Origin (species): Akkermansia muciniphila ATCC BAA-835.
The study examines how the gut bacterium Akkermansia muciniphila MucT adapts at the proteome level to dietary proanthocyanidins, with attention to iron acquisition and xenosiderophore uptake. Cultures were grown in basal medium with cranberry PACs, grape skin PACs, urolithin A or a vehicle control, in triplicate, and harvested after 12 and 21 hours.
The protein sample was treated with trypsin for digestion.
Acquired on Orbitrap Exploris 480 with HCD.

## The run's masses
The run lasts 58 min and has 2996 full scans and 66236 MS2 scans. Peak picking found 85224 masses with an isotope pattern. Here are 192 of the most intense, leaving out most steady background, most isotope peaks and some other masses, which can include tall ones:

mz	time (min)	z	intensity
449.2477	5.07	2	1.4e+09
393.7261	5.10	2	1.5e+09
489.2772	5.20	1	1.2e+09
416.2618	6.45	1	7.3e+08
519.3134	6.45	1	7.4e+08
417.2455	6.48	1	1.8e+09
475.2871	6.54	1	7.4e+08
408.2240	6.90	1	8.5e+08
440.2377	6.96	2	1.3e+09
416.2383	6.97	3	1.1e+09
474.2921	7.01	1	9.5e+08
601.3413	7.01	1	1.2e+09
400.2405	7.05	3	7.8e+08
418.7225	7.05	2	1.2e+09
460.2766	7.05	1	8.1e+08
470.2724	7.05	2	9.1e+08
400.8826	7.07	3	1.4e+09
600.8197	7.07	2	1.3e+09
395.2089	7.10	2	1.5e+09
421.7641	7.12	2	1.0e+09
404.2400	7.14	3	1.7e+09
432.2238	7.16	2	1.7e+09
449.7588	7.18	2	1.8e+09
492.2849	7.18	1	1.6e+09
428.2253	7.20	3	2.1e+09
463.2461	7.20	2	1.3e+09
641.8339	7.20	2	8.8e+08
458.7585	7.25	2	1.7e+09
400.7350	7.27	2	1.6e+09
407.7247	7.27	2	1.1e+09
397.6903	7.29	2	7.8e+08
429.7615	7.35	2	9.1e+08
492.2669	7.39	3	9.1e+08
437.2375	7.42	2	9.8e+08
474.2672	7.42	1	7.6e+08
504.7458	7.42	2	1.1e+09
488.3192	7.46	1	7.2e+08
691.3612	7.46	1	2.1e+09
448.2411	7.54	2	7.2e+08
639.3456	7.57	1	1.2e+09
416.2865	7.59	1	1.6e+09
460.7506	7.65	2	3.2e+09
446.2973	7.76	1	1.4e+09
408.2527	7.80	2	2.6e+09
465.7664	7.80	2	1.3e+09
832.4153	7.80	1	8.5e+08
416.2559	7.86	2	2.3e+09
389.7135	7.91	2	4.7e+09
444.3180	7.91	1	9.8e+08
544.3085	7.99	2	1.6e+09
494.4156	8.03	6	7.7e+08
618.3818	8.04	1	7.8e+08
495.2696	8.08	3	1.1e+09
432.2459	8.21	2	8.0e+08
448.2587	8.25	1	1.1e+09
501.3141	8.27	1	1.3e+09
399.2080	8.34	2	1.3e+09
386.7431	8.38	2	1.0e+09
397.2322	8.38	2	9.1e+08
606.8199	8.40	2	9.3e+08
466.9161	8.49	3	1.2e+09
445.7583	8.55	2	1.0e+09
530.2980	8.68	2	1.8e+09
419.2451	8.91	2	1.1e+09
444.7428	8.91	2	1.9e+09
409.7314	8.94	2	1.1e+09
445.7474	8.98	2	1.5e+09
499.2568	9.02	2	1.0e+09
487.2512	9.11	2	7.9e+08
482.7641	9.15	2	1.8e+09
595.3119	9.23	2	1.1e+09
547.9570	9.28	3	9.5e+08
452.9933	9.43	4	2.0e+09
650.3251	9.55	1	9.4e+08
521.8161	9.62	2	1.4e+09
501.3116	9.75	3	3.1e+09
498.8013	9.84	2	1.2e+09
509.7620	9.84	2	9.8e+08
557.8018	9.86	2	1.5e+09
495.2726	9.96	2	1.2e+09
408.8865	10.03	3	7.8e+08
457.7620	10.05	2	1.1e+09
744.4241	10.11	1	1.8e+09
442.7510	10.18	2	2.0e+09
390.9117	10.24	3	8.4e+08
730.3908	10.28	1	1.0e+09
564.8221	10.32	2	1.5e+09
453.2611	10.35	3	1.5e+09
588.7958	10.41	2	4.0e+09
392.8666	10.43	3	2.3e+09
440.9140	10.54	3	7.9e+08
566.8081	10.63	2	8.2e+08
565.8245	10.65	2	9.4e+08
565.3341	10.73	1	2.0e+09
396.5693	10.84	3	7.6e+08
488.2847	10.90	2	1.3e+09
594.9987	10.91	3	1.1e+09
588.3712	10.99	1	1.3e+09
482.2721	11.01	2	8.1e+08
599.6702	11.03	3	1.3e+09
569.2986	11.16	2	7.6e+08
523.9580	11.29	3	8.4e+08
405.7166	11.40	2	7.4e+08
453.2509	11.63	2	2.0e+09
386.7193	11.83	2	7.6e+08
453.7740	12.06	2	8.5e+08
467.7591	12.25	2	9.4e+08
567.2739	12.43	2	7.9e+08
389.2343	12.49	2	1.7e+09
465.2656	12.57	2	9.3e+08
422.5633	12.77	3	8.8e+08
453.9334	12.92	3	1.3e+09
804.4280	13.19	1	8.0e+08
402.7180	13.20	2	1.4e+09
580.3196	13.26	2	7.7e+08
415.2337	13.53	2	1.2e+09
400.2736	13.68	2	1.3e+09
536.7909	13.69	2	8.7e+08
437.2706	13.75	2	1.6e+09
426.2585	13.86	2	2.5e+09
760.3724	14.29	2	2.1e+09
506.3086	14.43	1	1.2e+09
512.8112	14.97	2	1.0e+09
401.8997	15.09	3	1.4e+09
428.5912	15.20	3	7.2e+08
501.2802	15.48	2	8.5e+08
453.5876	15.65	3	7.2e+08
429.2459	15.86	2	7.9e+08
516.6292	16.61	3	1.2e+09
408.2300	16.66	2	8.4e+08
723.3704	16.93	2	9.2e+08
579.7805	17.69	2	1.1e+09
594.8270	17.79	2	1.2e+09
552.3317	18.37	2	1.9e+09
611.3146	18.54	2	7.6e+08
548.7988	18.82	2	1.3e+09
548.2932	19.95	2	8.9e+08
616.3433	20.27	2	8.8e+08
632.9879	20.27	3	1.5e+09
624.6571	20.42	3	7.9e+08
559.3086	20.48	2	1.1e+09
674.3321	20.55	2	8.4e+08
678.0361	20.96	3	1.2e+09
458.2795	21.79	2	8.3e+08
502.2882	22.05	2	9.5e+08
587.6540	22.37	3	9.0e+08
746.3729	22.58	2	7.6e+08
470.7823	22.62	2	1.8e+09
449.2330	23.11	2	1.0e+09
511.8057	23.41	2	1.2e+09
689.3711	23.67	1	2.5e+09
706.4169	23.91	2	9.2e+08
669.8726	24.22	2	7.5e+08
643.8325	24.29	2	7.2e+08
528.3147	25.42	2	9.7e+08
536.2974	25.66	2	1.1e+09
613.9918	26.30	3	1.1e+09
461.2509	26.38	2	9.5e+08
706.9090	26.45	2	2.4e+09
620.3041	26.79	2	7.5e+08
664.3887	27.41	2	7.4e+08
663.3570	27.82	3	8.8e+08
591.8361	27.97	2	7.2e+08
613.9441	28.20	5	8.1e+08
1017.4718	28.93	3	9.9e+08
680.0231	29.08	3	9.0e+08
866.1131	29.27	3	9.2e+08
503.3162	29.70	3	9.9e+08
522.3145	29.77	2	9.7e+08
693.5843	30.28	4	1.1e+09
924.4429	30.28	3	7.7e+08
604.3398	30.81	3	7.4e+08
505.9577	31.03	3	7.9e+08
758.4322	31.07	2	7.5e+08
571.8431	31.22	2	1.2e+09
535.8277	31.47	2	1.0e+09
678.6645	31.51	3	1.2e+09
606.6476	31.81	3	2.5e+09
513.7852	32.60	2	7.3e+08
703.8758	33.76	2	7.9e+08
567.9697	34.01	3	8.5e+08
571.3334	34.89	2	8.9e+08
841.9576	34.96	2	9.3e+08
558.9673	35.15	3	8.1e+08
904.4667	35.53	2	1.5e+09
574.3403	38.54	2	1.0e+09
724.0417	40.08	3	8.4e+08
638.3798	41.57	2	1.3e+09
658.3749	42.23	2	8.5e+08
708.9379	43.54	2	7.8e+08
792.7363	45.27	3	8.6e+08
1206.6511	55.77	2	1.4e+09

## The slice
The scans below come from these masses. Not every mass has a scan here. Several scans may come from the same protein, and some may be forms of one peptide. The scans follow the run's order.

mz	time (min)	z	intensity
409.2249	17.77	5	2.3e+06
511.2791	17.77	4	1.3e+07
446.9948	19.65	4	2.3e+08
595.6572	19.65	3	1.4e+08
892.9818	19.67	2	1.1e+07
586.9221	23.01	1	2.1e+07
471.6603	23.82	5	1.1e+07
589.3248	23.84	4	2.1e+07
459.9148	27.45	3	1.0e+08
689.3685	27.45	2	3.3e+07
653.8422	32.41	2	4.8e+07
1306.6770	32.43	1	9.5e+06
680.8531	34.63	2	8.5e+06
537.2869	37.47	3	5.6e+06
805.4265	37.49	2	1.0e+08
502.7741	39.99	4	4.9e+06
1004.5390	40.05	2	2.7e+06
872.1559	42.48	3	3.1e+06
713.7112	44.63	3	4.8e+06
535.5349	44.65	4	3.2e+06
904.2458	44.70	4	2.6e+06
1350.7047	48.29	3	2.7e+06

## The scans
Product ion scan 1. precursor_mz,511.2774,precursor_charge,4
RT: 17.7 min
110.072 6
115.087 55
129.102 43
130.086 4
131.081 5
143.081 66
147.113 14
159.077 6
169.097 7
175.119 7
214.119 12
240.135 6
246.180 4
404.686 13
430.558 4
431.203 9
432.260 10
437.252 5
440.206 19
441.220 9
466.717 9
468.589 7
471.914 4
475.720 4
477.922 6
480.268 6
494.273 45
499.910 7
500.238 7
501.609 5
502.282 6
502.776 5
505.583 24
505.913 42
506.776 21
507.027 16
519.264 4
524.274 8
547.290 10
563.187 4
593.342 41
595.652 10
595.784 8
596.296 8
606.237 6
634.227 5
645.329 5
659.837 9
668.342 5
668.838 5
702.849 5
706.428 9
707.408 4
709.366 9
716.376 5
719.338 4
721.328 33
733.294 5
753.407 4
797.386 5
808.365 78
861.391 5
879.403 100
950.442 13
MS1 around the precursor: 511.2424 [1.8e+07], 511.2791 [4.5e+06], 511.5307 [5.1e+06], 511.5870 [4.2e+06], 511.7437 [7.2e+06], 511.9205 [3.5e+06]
Hits: {"EKAAHKQNWDKIVGVYR": 0.99}
Explained peaks: 110.072 [immonium H] | 175.119 [y1] | 240.135 [b2-H2O] | 437.252 [y3] | 494.273 [y4] | 506.776 [parent-H2O⁴⁺] | 507.027 [parent-NH3⁴⁺] | 519.264 [b5-H2O] | 547.290 [b9²⁺] | 593.342 [y5] | 595.652 [y15³⁺] | 595.784 [b10-H2O²⁺] | 659.837 [b11-H2O²⁺] | 668.838 [b11²⁺] | 706.428 [y6] | 716.376 [b12-H2O²⁺] | 753.407 [y12²⁺]

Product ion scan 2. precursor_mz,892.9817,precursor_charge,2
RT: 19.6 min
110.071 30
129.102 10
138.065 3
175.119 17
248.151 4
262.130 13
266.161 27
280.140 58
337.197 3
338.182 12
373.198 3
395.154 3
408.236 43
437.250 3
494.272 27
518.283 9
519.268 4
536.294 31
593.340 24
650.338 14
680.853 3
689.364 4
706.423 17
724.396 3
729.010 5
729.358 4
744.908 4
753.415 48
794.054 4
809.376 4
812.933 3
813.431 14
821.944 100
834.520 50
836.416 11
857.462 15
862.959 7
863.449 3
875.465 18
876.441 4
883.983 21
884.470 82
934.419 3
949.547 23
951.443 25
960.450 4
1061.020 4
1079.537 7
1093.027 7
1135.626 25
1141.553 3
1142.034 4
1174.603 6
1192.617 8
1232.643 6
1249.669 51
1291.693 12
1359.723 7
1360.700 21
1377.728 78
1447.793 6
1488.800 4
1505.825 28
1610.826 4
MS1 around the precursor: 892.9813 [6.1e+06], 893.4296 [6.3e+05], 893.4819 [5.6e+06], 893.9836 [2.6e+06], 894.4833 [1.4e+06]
Against scan 1, the neutral mass is about 257.13 Da lighter. Recurring here: scan 1's y1, y3, y4, y5, y6 and y12²⁺.
Hits: {"AAHKQNWDKIVGVYR": 0.99}
Explained peaks: 110.071 [immonium H] | 175.119 [y1] | 262.130 [b3-H2O] | 266.161 [int. HK] | 280.140 [b3] | 337.197 [int. AHK] | 338.182 [y2] | 408.236 [b4] | 437.250 [y3] | 494.272 [y4] | 518.283 [b5-H2O] | 519.268 [b5-NH3] | 536.294 [b5] | 593.340 [y5] | 650.338 [b6] | 680.853 [y11-NH3²⁺] | 689.364 [y11²⁺] | 706.423 [y6] | 724.396 [b13²⁺] | 744.908 [y12-NH3²⁺] | 753.415 [y12²⁺] | 812.933 [y13-H2O²⁺] | 813.431 [y13-NH3²⁺] | 821.944 [y13²⁺] | 834.520 [y7] | 836.416 [b7] | 857.462 [y14²⁺] | 883.983 [parent-H2O²⁺] | 884.470 [parent-NH3²⁺] | 934.419 [b8-NH3] | 949.547 [y8] | 951.443 [b8] | 1079.537 [b9] | 1135.626 [y9] | 1174.603 [b10-H2O] | 1192.617 [b10] | 1232.643 [y10-NH3] | 1249.669 [y10] | 1291.693 [b11] | 1359.723 [y11-H2O] | 1360.700 [y11-NH3] | 1377.728 [y11] | 1447.793 [b13] | 1488.800 [y12-NH3] | 1505.825 [y12]

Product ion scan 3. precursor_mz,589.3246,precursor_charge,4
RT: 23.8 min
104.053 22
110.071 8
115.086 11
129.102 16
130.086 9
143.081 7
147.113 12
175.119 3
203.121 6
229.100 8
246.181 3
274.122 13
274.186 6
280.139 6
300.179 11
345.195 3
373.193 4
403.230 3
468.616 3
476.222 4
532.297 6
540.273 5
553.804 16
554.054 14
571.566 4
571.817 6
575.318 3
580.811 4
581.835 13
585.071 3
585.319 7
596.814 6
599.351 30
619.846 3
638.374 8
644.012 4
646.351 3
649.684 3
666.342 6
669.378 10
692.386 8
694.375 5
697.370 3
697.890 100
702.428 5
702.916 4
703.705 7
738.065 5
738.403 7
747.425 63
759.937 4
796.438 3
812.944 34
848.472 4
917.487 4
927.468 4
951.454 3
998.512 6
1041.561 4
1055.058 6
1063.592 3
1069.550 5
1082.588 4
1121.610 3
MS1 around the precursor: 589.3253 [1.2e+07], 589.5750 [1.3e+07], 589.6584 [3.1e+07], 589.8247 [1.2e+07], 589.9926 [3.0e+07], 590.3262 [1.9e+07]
Compared with scan 2, the neutral mass is about 569.32 Da heavier. The peaks in common include that scan's b3 and b8. Shifted by that mass: that scan's y4 to 1063.592 (y10 here).
Hits: {"AAHKQNWDKIVGVYRDGGLVK": 0.99}
Explained peaks: 110.071 [immonium H] | 115.086 [a2] | 129.102 [y1-H2O] | 130.086 [y1-NH3] | 143.081 [b2] | 147.113 [y1] | 246.181 [y2] | 280.139 [b3] | 468.616 [y13³⁺] | 476.222 [b8²⁺] | 532.297 [y10²⁺] | 540.273 [b9²⁺] | 553.804 [y19⁴⁺] | 554.054 [y19⁴⁺ M+1] | 571.566 [y20⁴⁺] | 571.817 [y20⁴⁺ M+1] | 581.835 [y11²⁺] | 585.071 [parent-NH3⁴⁺] | 585.319 [parent-NH3⁴⁺ M+1] | 596.814 [b10²⁺] | 638.374 [y12²⁺] | 646.351 [b11²⁺] | 649.684 [y17³⁺] | 666.342 [b12-NH3²⁺] | 692.386 [y18³⁺] | 702.428 [y13²⁺] | 703.705 [b19³⁺] | 738.065 [y19³⁺] | 738.403 [y19³⁺ M+1] | 759.937 [y14²⁺] | 951.454 [b8] | 998.512 [b18²⁺] | 1055.058 [b19²⁺] | 1063.592 [y10]
Likely interfering peptide: AAMVGVRPGETVPVEVR, 3+, precursor 589.66. Ions: 175.119 [y1] | 274.122 [b3] | 274.186 [y2] | 373.193 [b4] | 403.230 [y3] | 599.351 [y5] | 1069.550 [b11] | 1082.588 [y10]

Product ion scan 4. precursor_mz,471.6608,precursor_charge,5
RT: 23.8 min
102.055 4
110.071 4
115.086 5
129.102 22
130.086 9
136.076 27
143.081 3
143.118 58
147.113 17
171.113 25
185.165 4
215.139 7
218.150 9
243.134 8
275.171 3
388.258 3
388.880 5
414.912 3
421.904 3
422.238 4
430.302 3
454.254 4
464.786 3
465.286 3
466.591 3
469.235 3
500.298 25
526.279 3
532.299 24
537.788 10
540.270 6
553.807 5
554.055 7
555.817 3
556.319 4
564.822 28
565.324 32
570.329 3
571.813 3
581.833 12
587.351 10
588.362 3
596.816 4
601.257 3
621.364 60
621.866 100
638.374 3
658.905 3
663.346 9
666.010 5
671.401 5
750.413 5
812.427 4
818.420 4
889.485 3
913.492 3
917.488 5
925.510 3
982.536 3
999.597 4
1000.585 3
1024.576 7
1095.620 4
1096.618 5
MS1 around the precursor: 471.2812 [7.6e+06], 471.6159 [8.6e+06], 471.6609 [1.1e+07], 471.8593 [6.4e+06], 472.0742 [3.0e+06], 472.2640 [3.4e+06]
Same neutral mass as scan 3, in a different charge state and at about the same time. The peaks in common include scan 3's b2, b9²⁺, b10²⁺, y1, y10²⁺, y11²⁺ and y12²⁺.
Hits: {"AAHKQNWDKIVGVYRDGGLVK": 0.90}
Explained peaks: 110.071 [immonium H] | 115.086 [a2] | 129.102 [y1-H2O] | 130.086 [y1-NH3] | 136.076 [immonium Y] | 143.081 [b2] | 147.113 [y1] | 454.254 [y8²⁺] | 532.299 [y10²⁺] | 540.270 [b9²⁺] | 570.329 [y6-H2O] | 581.833 [y11²⁺] | 596.816 [b10²⁺] | 638.374 [y12²⁺] | 666.010 [b18³⁺] | 889.485 [y8-H2O]
Likely interfering peptide: AVLEAAGVRDIVAK, 3+, precursor 471.28. Ions: 171.113 [b2] | 218.150 [y2] | 430.302 [y4] | 982.536 [b10] | 999.597 [y10] | 1095.620 [b11]

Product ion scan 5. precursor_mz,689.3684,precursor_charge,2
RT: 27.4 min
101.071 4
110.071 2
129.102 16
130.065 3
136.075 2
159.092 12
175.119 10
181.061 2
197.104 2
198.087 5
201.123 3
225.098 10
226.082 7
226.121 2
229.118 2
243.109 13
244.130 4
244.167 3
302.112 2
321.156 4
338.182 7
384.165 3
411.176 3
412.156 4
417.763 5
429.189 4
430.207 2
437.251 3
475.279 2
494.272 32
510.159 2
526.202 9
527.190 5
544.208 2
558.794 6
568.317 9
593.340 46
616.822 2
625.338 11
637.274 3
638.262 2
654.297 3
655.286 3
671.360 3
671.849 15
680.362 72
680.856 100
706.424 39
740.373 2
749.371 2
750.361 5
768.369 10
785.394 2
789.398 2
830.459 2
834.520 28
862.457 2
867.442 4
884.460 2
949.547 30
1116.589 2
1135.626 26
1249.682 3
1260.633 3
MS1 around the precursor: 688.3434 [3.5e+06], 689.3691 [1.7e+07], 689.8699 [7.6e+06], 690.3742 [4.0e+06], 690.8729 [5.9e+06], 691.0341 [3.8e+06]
Relative to scan 2, this peptide measures about 407.23 Da lighter. The peaks in common include scan 2's y2, y3, y4, y5, y6, y7, y8 and y9. Shifted by that mass: scan 2's b6 to 243.109 (b2 here), b7 to 429.189 (b3 here), b10 to 785.394 (b6 here), b11 to 884.460 (b7 here).
Hits: {"QNWDKIVGVYR": 0.99}
Explained peaks: 101.071 [a1] | 136.075 [immonium Y] | 159.092 [immonium W] | 175.119 [y1] | 225.098 [b2-H2O] | 226.082 [b2-NH3] | 243.109 [b2] | 244.130 [int. DK] | 302.112 [int. WD] | 321.156 [y2-NH3] | 338.182 [y2] | 411.176 [b3-H2O] | 417.763 [y7²⁺] | 429.189 [b3] | 430.207 [int. WDK] | 437.251 [y3] | 475.279 [y8²⁺] | 494.272 [y4] | 526.202 [b4-H2O] | 527.190 [b4-NH3] | 568.317 [y9²⁺] | 593.340 [y5] | 616.822 [y10-NH3²⁺] | 625.338 [y10²⁺] | 654.297 [b5-H2O] | 655.286 [b5-NH3] | 680.362 [parent-H2O²⁺] | 680.856 [parent-NH3²⁺] | 706.424 [y6] | 768.369 [b6-NH3] | 785.394 [b6] | 834.520 [y7] | 867.442 [b7-NH3] | 884.460 [b7] | 949.547 [y8] | 1135.626 [y9]

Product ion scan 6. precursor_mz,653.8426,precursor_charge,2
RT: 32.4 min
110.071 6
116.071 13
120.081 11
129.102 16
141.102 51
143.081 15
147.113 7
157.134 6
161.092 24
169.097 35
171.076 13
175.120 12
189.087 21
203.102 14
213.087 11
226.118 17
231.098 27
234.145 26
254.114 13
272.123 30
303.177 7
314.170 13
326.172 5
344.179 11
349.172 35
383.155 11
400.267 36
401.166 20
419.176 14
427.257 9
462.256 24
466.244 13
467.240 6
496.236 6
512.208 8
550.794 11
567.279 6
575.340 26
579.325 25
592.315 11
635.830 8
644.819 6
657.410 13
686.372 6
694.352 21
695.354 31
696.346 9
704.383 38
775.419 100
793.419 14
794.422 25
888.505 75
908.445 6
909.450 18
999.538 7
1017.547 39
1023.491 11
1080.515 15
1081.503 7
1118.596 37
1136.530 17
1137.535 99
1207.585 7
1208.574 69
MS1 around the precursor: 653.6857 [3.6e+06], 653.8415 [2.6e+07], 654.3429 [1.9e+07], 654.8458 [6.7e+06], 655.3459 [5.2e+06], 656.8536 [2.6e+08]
Hits: {"STTELAELIDSK": 0.99}
Explained peaks: 129.102 [y1-H2O] | 147.113 [y1] | 161.092 [a2] | 171.076 [b2-H2O] | 189.087 [b2] | 203.102 [int. TT] | 213.087 [int. TE-H2O] | 231.098 [int. TE] | 234.145 [y2] | 272.123 [b3-H2O] | 314.170 [int. ELA] | 344.179 [y6-NH3²⁺] | 349.172 [y3] | 401.166 [b4-H2O] | 419.176 [b4] | 427.257 [int. LAEL] | 462.256 [y4] | 550.794 [y10-H2O²⁺] | 575.340 [y5] | 686.372 [y6-H2O] | 704.383 [y6] | 775.419 [y7] | 888.505 [y8] | 999.538 [y9-H2O] | 1017.547 [y9] | 1118.596 [y10]

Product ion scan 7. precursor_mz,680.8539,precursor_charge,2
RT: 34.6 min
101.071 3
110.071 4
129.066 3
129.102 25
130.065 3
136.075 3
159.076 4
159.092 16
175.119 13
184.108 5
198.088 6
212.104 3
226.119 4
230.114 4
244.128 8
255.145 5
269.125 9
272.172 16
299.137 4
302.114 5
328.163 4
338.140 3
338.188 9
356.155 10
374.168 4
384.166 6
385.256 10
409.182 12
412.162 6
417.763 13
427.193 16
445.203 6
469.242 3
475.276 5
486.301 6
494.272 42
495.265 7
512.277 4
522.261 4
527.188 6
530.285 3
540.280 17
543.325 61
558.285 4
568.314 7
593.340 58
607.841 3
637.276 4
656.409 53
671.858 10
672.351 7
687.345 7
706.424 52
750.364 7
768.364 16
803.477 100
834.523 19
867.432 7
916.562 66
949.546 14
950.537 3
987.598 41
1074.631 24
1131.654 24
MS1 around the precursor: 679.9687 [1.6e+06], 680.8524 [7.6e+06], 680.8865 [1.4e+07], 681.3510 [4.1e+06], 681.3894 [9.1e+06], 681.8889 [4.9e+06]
Compared with scan 5, this peptide measures about 17.03 Da lighter. Shared peaks include scan 5's y4, y5, y6, y7, y7²⁺, y8, y8²⁺ and y9²⁺. Shifted by that mass: scan 5's b3 to 412.162, b6 to 768.364, b7 to 867.432.
Hits: {"(pyro)-QNWDKIVGVYR": 0.99}
Explained peaks: 101.071 [immonium Q] | 136.075 [immonium Y] | 159.092 [immonium W] | 175.119 [y1] | 198.088 [a2] | 384.166 [a3] | 412.162 [b3] | 417.763 [y7²⁺] | 475.276 [y8²⁺] | 494.272 [y4] | 527.188 [b4] | 568.314 [y9²⁺] | 593.340 [y5] | 637.276 [b5-H2O] | 706.424 [y6] | 750.364 [b6-H2O] | 768.364 [b6] | 834.523 [y7] | 867.432 [b7] | 949.546 [y8]
Likely interfering peptide: AGTGSALFLGTLPR, 2+, precursor 680.89. Ions: 129.066 [b2] | 230.114 [b3] | 272.172 [y2] | 374.168 [b5] | 385.256 [y3] | 445.203 [b6] | 486.301 [y4] | 543.325 [y5] | 558.285 [b7] | 656.409 [y6] | 803.477 [y7] | 916.562 [y8] | 987.598 [y9] | 1074.631 [y10] | 1131.654 [y11]

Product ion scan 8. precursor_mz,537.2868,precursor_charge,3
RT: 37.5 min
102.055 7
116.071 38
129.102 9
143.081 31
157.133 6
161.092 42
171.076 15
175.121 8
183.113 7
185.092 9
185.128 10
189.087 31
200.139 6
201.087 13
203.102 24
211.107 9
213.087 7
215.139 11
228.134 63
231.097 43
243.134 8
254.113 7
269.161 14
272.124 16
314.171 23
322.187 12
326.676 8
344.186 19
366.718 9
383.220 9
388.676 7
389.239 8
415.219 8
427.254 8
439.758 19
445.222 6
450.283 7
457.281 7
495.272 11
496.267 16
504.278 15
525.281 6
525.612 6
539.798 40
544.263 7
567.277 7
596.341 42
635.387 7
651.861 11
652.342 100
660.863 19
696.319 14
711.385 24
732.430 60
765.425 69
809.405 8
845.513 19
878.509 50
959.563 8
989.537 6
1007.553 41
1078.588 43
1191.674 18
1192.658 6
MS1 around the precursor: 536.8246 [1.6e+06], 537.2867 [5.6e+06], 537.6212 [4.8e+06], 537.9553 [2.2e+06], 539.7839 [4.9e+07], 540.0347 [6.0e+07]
Compared with scan 6, the neutral mass is about 303.17 Da heavier. The peaks in common include scan 6's b2. Shifted by that mass: that scan's y1 to 450.283 (y3 here), y3 to 652.342 (y5 here), y4 to 765.425 (y6 here), y5 to 878.509 (y7 here), y6 to 1007.553 (y8 here).
Hits: {"STTELAELIDSKFR": 0.99}
Explained peaks: 102.055 [immonium E] | 157.133 [int. LA-CO] | 161.092 [a2] | 171.076 [b2-H2O] | 175.121 [y1] | 185.092 [int. TT-H2O] | 185.128 [int. LA] | 189.087 [b2] | 201.087 [int. AE] | 203.102 [int. TT] | 213.087 [int. TE-H2O] | 215.139 [int. EL-CO] | 231.097 [int. TE] | 243.134 [int. EL] | 269.161 [y4²⁺] | 272.124 [b3-H2O] | 314.171 [int. ELA] | 322.187 [y2] | 326.676 [y5²⁺] | 383.220 [y6²⁺] | 415.219 [int. TELA] | 427.254 [int. LAEL] | 439.758 [y7²⁺] | 450.283 [y3] | 495.272 [y8-H2O²⁺] | 504.278 [y8²⁺] | 539.798 [y9²⁺] | 596.341 [y10²⁺] | 651.861 [y11-H2O²⁺] | 652.342 [y5] | 660.863 [y11²⁺] | 711.385 [y12²⁺] | 765.425 [y6] | 878.509 [y7] | 989.537 [y8-H2O] | 1007.553 [y8] | 1078.588 [y9] | 1191.674 [y10]

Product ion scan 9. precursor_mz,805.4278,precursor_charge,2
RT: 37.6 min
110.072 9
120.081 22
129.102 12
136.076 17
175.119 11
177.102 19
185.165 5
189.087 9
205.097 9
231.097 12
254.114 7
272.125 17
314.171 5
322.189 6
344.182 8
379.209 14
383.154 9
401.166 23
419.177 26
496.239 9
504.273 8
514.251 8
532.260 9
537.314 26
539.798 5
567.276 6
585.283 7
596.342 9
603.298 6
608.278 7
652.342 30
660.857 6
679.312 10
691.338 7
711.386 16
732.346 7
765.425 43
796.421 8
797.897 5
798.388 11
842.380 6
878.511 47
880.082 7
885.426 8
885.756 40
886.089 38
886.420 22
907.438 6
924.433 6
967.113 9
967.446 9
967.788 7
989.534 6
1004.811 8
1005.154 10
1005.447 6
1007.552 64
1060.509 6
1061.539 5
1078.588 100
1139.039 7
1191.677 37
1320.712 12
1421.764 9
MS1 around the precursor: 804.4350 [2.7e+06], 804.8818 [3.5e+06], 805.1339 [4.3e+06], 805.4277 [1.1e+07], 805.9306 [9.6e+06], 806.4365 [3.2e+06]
Same neutral mass as scan 8, in a different charge state and at about the same time. Shared peaks include that scan's y7, y8, y9, y9²⁺, y10, y10²⁺, y11²⁺ and y12²⁺.
Hits: {"STTELAELIDSKFR": 0.99}
Explained peaks: 120.081 [immonium F] | 175.119 [y1] | 189.087 [b2] | 231.097 [int. TE] | 272.125 [b3-H2O] | 314.171 [int. ELA] | 322.189 [y2] | 344.182 [int. TEL] | 401.166 [b4-H2O] | 419.177 [b4] | 514.251 [b5-H2O] | 532.260 [b5] | 537.314 [y4] | 539.798 [y9²⁺] | 585.283 [b6-H2O] | 596.342 [y10²⁺] | 603.298 [b6] | 652.342 [y5] | 660.857 [y11²⁺] | 711.386 [y12²⁺] | 732.346 [b7] | 765.425 [y6] | 796.421 [parent-H2O²⁺] | 878.511 [y7] | 989.534 [y8-H2O] | 1007.552 [y8] | 1078.588 [y9] | 1191.677 [y10] | 1320.712 [y11] | 1421.764 [y12]
Likely interfering peptide: GFLEDPEWNRLQQRGDVDFAYANDFGR, 4+, precursor 804.63. Ions: 205.097 [b2] | 379.209 [y3] | 608.278 [y5] | 679.312 [y6] | 842.380 [y7]

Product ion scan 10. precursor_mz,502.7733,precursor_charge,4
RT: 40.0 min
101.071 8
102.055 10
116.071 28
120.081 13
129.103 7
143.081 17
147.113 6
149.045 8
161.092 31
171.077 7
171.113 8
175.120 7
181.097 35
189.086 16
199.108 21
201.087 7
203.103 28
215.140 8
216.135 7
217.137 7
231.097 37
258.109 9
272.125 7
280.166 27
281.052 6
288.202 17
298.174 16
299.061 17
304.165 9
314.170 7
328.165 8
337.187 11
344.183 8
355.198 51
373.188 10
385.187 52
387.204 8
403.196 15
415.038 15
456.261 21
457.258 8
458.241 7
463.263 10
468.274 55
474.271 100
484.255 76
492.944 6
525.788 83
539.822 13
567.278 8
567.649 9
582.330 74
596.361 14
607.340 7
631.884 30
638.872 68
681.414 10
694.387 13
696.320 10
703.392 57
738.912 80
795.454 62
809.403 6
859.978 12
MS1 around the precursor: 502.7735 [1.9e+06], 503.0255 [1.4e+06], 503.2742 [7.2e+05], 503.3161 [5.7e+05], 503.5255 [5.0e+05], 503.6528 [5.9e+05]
Compared with scan 9, the neutral mass is about 398.22 Da heavier. The peaks in common include scan 9's b2 and y1. Shifted by that mass, divided by the ion's charge: scan 9's y9²⁺ to 738.912 (y12²⁺ here), y10²⁺ to 795.454 (y13²⁺ here), y11²⁺ to 859.978 (y14²⁺ here).
Hits: {"STTELAELIDSKFRELR": 0.99}
Explained peaks: 102.055 [immonium E] | 120.081 [immonium F] | 161.092 [a2] | 171.077 [b2-H2O] | 175.120 [y1] | 189.086 [b2] | 201.087 [int. AE] | 203.103 [int. TT] | 216.135 [int. SK] | 231.097 [int. TE] | 272.125 [b3-H2O] | 288.202 [y2] | 314.170 [int. ELA] | 344.183 [int. TEL] | 468.274 [y7²⁺] | 492.944 [y12³⁺] | 525.788 [y8²⁺] | 582.330 [y9²⁺] | 607.340 [y15³⁺] | 638.872 [y10²⁺] | 694.387 [y11-H2O²⁺] | 703.392 [y11²⁺] | 738.912 [y12²⁺] | 795.454 [y13²⁺] | 859.978 [y14²⁺]

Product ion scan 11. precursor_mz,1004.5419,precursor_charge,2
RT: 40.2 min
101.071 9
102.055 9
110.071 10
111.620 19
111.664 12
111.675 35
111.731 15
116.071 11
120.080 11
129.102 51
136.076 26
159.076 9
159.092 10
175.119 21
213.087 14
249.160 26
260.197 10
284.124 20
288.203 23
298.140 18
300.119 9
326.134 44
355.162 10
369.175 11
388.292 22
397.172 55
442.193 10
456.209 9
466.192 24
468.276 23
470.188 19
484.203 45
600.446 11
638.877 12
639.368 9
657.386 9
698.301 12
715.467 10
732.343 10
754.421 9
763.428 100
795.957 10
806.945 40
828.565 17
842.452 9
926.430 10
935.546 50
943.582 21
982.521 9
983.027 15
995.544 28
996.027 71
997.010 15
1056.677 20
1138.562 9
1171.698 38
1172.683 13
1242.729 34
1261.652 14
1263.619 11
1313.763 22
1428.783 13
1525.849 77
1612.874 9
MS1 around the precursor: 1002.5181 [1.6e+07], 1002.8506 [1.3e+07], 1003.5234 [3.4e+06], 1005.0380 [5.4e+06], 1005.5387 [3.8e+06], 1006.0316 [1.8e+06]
The same neutral mass as scan 10, at another charge and at about the same time. Recurring here: that scan's y1, y2 and y10²⁺.
Hits: {"STTELAELIDSKFRELR": 0.90}
Explained peaks: 102.055 [immonium E] | 120.080 [immonium F] | 175.119 [y1] | 288.203 [y2] | 638.877 [y10²⁺] | 732.343 [b7] | 935.546 [y7] | 995.544 [parent-H2O²⁺] | 996.027 [parent-NH3²⁺]

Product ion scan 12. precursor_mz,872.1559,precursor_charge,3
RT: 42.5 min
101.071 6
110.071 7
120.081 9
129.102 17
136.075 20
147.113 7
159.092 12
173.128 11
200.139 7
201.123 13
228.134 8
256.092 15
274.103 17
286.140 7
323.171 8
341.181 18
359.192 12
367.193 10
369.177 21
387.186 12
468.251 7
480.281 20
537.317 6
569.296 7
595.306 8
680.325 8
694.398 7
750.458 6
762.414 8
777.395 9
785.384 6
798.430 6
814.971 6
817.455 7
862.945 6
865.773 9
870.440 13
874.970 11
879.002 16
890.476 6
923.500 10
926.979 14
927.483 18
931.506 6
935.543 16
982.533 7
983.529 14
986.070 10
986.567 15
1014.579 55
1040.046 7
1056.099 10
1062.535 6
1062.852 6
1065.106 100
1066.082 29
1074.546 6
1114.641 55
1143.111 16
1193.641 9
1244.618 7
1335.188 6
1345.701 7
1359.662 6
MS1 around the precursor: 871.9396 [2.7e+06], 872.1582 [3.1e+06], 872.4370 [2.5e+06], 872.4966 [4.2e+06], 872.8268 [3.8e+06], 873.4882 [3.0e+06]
Hits: {"EGSIVTGTIQEIRPQVVLVDIGYK": 0.99}
Explained peaks: 101.071 [immonium Q] | 129.102 [y1-H2O] | 136.075 [immonium Y] | 147.113 [y1] | 173.128 [int. SI-CO] | 200.139 [int. QV-CO] | 201.123 [int. SI] | 228.134 [int. QV] | 256.092 [b3-H2O] | 274.103 [b3] | 286.140 [int. DIG] | 359.192 [a4] | 367.193 [y3] | 369.177 [b4-H2O] | 387.186 [b4] | 468.251 [b5-H2O] | 480.281 [y4] | 569.296 [b6-H2O] | 595.306 [y5] | 750.458 [y13²⁺] | 814.971 [y14²⁺] | 879.002 [y15²⁺] | 935.543 [y16²⁺] | 986.070 [y17²⁺] | 986.567 [y17²⁺ M+1] | 1014.579 [y18²⁺] | 1056.099 [y19-H2O²⁺] | 1065.106 [y19²⁺] | 1114.641 [y20²⁺]

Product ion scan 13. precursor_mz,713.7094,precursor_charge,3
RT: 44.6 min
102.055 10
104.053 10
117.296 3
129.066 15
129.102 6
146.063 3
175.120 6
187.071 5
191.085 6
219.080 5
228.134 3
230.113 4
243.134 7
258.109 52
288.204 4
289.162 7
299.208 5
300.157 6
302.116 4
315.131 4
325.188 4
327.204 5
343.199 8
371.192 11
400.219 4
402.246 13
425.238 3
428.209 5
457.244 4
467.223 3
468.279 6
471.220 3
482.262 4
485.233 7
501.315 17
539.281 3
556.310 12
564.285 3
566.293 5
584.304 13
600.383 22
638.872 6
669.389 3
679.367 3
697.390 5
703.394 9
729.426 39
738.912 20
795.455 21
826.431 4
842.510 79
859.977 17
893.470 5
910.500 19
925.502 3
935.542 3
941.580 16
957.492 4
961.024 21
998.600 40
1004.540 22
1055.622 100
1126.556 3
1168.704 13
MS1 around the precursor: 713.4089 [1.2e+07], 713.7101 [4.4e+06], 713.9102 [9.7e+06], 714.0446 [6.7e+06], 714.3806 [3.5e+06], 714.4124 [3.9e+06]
Compared with scan 11, the neutral mass is about 131.04 Da heavier. The peaks in common include that scan's y1, y2, y7 and y10²⁺.
Hits: {"MSTTELAELIDSKFRELR": 0.99}
Explained peaks: 102.055 [immonium E] | 104.053 [immonium M] | 175.120 [y1] | 191.085 [a2] | 219.080 [b2] | 288.204 [y2] | 302.116 [b3-H2O] | 400.219 [y3-NH3] | 468.279 [y7²⁺] | 638.872 [y10²⁺] | 703.394 [y11²⁺] | 738.912 [y12²⁺] | 795.455 [y13²⁺] | 859.977 [y14²⁺] | 910.500 [y15²⁺] | 935.542 [y7] | 961.024 [y16²⁺] | 1004.540 [y17²⁺]
Likely interfering peptide: AGELGGVLEVVLNR, 2+, precursor 713.41. Ions: 129.066 [b2] | 258.109 [b3] | 289.162 [y2] | 371.192 [b4] | 402.246 [y3] | 485.233 [b6] | 501.315 [y4] | 584.304 [b7] | 600.383 [y5] | 697.390 [b8] | 729.426 [y6] | 826.431 [b9] | 842.510 [y7] | 925.502 [b10] | 941.580 [y8] | 998.600 [y9] | 1055.622 [y10] | 1168.704 [y11]

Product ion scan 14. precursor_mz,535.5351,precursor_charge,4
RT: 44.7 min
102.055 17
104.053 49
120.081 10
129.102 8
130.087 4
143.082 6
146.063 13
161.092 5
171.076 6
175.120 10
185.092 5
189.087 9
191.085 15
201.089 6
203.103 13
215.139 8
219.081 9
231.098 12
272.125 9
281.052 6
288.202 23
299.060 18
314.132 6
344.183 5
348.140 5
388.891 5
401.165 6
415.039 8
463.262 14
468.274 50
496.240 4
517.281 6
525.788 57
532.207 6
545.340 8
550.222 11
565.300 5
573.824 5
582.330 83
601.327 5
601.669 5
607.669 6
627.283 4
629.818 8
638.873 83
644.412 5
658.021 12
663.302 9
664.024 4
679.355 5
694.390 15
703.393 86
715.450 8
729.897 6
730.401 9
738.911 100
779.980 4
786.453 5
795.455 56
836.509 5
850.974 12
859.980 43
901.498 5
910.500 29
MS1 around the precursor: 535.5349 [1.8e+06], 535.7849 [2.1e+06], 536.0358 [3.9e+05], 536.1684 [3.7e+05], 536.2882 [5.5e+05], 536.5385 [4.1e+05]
Same neutral mass as scan 13, at another charge and at about the same time. Shared peaks include scan 13's y2, y7²⁺, y10²⁺, y11²⁺, y12²⁺, y13²⁺, y14²⁺ and y15²⁺.
Hits: {"MSTTELAELIDSKFRELR": 0.99}
Explained peaks: 102.055 [immonium E] | 104.053 [immonium M] | 120.081 [immonium F] | 161.092 [int. ST-CO] | 171.076 [int. ST-H2O] | 175.120 [y1] | 185.092 [int. TT-H2O] | 189.087 [int. ST] | 191.085 [a2] | 201.089 [int. AE] | 203.103 [int. TT] | 219.081 [b2] | 231.098 [int. TE] | 288.202 [y2] | 344.183 [int. TEL] | 468.274 [y7²⁺] | 525.788 [y8²⁺] | 532.207 [b5-H2O] | 550.222 [b5] | 582.330 [y9²⁺] | 638.873 [y10²⁺] | 663.302 [b6] | 694.390 [y11-H2O²⁺] | 703.393 [y11²⁺] | 730.401 [y12-NH3²⁺] | 738.911 [y12²⁺] | 786.453 [y13-H2O²⁺] | 795.455 [y13²⁺] | 850.974 [y14-H2O²⁺] | 859.980 [y14²⁺] | 901.498 [y15-H2O²⁺] | 910.500 [y15²⁺]

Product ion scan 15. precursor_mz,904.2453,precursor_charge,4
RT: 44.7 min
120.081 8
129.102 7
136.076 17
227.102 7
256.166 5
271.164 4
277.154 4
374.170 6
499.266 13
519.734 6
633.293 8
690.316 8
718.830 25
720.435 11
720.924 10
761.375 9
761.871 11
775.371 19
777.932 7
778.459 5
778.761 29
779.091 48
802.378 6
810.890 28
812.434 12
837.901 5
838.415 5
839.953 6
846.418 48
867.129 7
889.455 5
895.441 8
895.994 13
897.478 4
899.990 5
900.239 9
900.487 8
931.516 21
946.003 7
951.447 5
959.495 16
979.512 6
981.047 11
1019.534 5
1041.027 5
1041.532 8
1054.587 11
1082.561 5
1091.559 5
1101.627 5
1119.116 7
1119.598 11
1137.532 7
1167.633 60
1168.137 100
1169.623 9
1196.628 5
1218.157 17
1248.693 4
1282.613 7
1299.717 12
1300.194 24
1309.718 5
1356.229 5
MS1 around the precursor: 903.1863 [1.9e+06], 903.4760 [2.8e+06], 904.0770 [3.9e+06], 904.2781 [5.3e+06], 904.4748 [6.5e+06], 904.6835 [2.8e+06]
Hits: unassigned

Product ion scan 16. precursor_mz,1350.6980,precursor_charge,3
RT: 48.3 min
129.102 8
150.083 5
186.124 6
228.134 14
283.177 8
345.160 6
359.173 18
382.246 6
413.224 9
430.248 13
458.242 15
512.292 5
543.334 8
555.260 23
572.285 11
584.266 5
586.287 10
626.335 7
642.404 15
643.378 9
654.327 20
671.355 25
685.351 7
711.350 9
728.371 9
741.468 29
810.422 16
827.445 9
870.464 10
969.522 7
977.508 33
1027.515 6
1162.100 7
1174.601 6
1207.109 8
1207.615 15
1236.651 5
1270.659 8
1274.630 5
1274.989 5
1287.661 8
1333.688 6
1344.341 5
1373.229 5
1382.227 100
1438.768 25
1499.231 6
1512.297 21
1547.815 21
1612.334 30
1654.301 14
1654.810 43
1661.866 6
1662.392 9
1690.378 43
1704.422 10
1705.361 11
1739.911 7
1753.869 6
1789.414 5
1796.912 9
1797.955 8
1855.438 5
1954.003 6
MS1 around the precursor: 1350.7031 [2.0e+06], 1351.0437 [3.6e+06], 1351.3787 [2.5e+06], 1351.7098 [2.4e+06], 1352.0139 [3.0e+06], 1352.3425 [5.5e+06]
Hits: {"GGLMVNVGVEAFLPGSQVDIIPPRDLNEYVGKVYEFK": 0.90}
Explained peaks: 129.102 [y1-H2O] | 186.124 [int. GK] | 228.134 [b3] | 345.160 [int. MVN] | 359.173 [b4] | 430.248 [a5] | 458.242 [b5] | 555.260 [b6-NH3] | 572.285 [b6] | 584.266 [int. PGSQVD] | 586.287 [y4] | 654.327 [b7-NH3] | 671.355 [b7] | 685.351 [y5] | 711.350 [b8-NH3] | 728.371 [b8] | 810.422 [b9-NH3] | 827.445 [b9] | 870.464 [y7] | 969.522 [y8] | 977.508 [y16²⁺] | 1027.515 [b11] | 1174.601 [b12] | 1270.659 [b13-NH3] | 1274.989 [y34³⁺] | 1287.661 [b13] | 1333.688 [y23²⁺] | 1373.229 [y24-H2O²⁺] | 1382.227 [y24²⁺] | 1438.768 [y25²⁺] | 1512.297 [y26²⁺] | 1547.815 [y27²⁺] | 1612.334 [y28²⁺] | 1661.866 [y29²⁺] | 1690.378 [y30²⁺] | 1739.911 [y31²⁺] | 1796.912 [y32²⁺] | 1954.003 [y16]

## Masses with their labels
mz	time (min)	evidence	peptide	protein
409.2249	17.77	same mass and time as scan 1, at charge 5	EKAAHKQNWDKIVGVYR	30S ribosomal protein S1 (B2UME1)
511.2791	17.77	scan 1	EKAAHKQNWDKIVGVYR	30S ribosomal protein S1 (B2UME1)
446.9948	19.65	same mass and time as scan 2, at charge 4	AAHKQNWDKIVGVYR	30S ribosomal protein S1 (B2UME1)
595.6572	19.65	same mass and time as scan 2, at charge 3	AAHKQNWDKIVGVYR	30S ribosomal protein S1 (B2UME1)
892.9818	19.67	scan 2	AAHKQNWDKIVGVYR	30S ribosomal protein S1 (B2UME1)
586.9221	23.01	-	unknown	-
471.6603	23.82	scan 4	AAHKQNWDKIVGVYRDGGLVK	30S ribosomal protein S1 (B2UME1)
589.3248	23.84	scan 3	AAHKQNWDKIVGVYRDGGLVK	30S ribosomal protein S1 (B2UME1)
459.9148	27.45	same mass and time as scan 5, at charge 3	QNWDKIVGVYR	30S ribosomal protein S1 (B2UME1)
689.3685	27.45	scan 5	QNWDKIVGVYR	30S ribosomal protein S1 (B2UME1)
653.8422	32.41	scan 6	STTELAELIDSK	30S ribosomal protein S1 (B2UME1)
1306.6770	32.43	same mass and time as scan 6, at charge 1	STTELAELIDSK	30S ribosomal protein S1 (B2UME1)
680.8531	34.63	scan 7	(pyro)-QNWDKIVGVYR	30S ribosomal protein S1 (B2UME1)
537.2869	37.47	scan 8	STTELAELIDSKFR	30S ribosomal protein S1 (B2UME1)
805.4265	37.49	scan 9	STTELAELIDSKFR	30S ribosomal protein S1 (B2UME1)
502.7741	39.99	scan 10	STTELAELIDSKFRELR	30S ribosomal protein S1 (B2UME1)
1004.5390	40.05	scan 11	STTELAELIDSKFRELR	30S ribosomal protein S1 (B2UME1)
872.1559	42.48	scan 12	EGSIVTGTIQEIRPQVVLVDIGYK	30S ribosomal protein S1 (B2UME1)
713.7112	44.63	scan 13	MSTTELAELIDSKFRELR	30S ribosomal protein S1 (B2UME1)
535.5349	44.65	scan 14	MSTTELAELIDSKFRELR	30S ribosomal protein S1 (B2UME1)
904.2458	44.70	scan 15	unknown	-
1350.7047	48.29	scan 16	GGLMVNVGVEAFLPGSQVDIIPPRDLNEYVGKVYEFK	30S ribosomal protein S1 (B2UME1)

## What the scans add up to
- Scans 1, 2, 3, 4, 5, 6, 7, 8, 9, 10, 11, 12, 13, 14 and 16: 10 peptides of 30S ribosomal protein S1 (Amuc_0247, B2UME1). These scans cover residues 1-42, 82-104 and 113-149 of its 562 residues.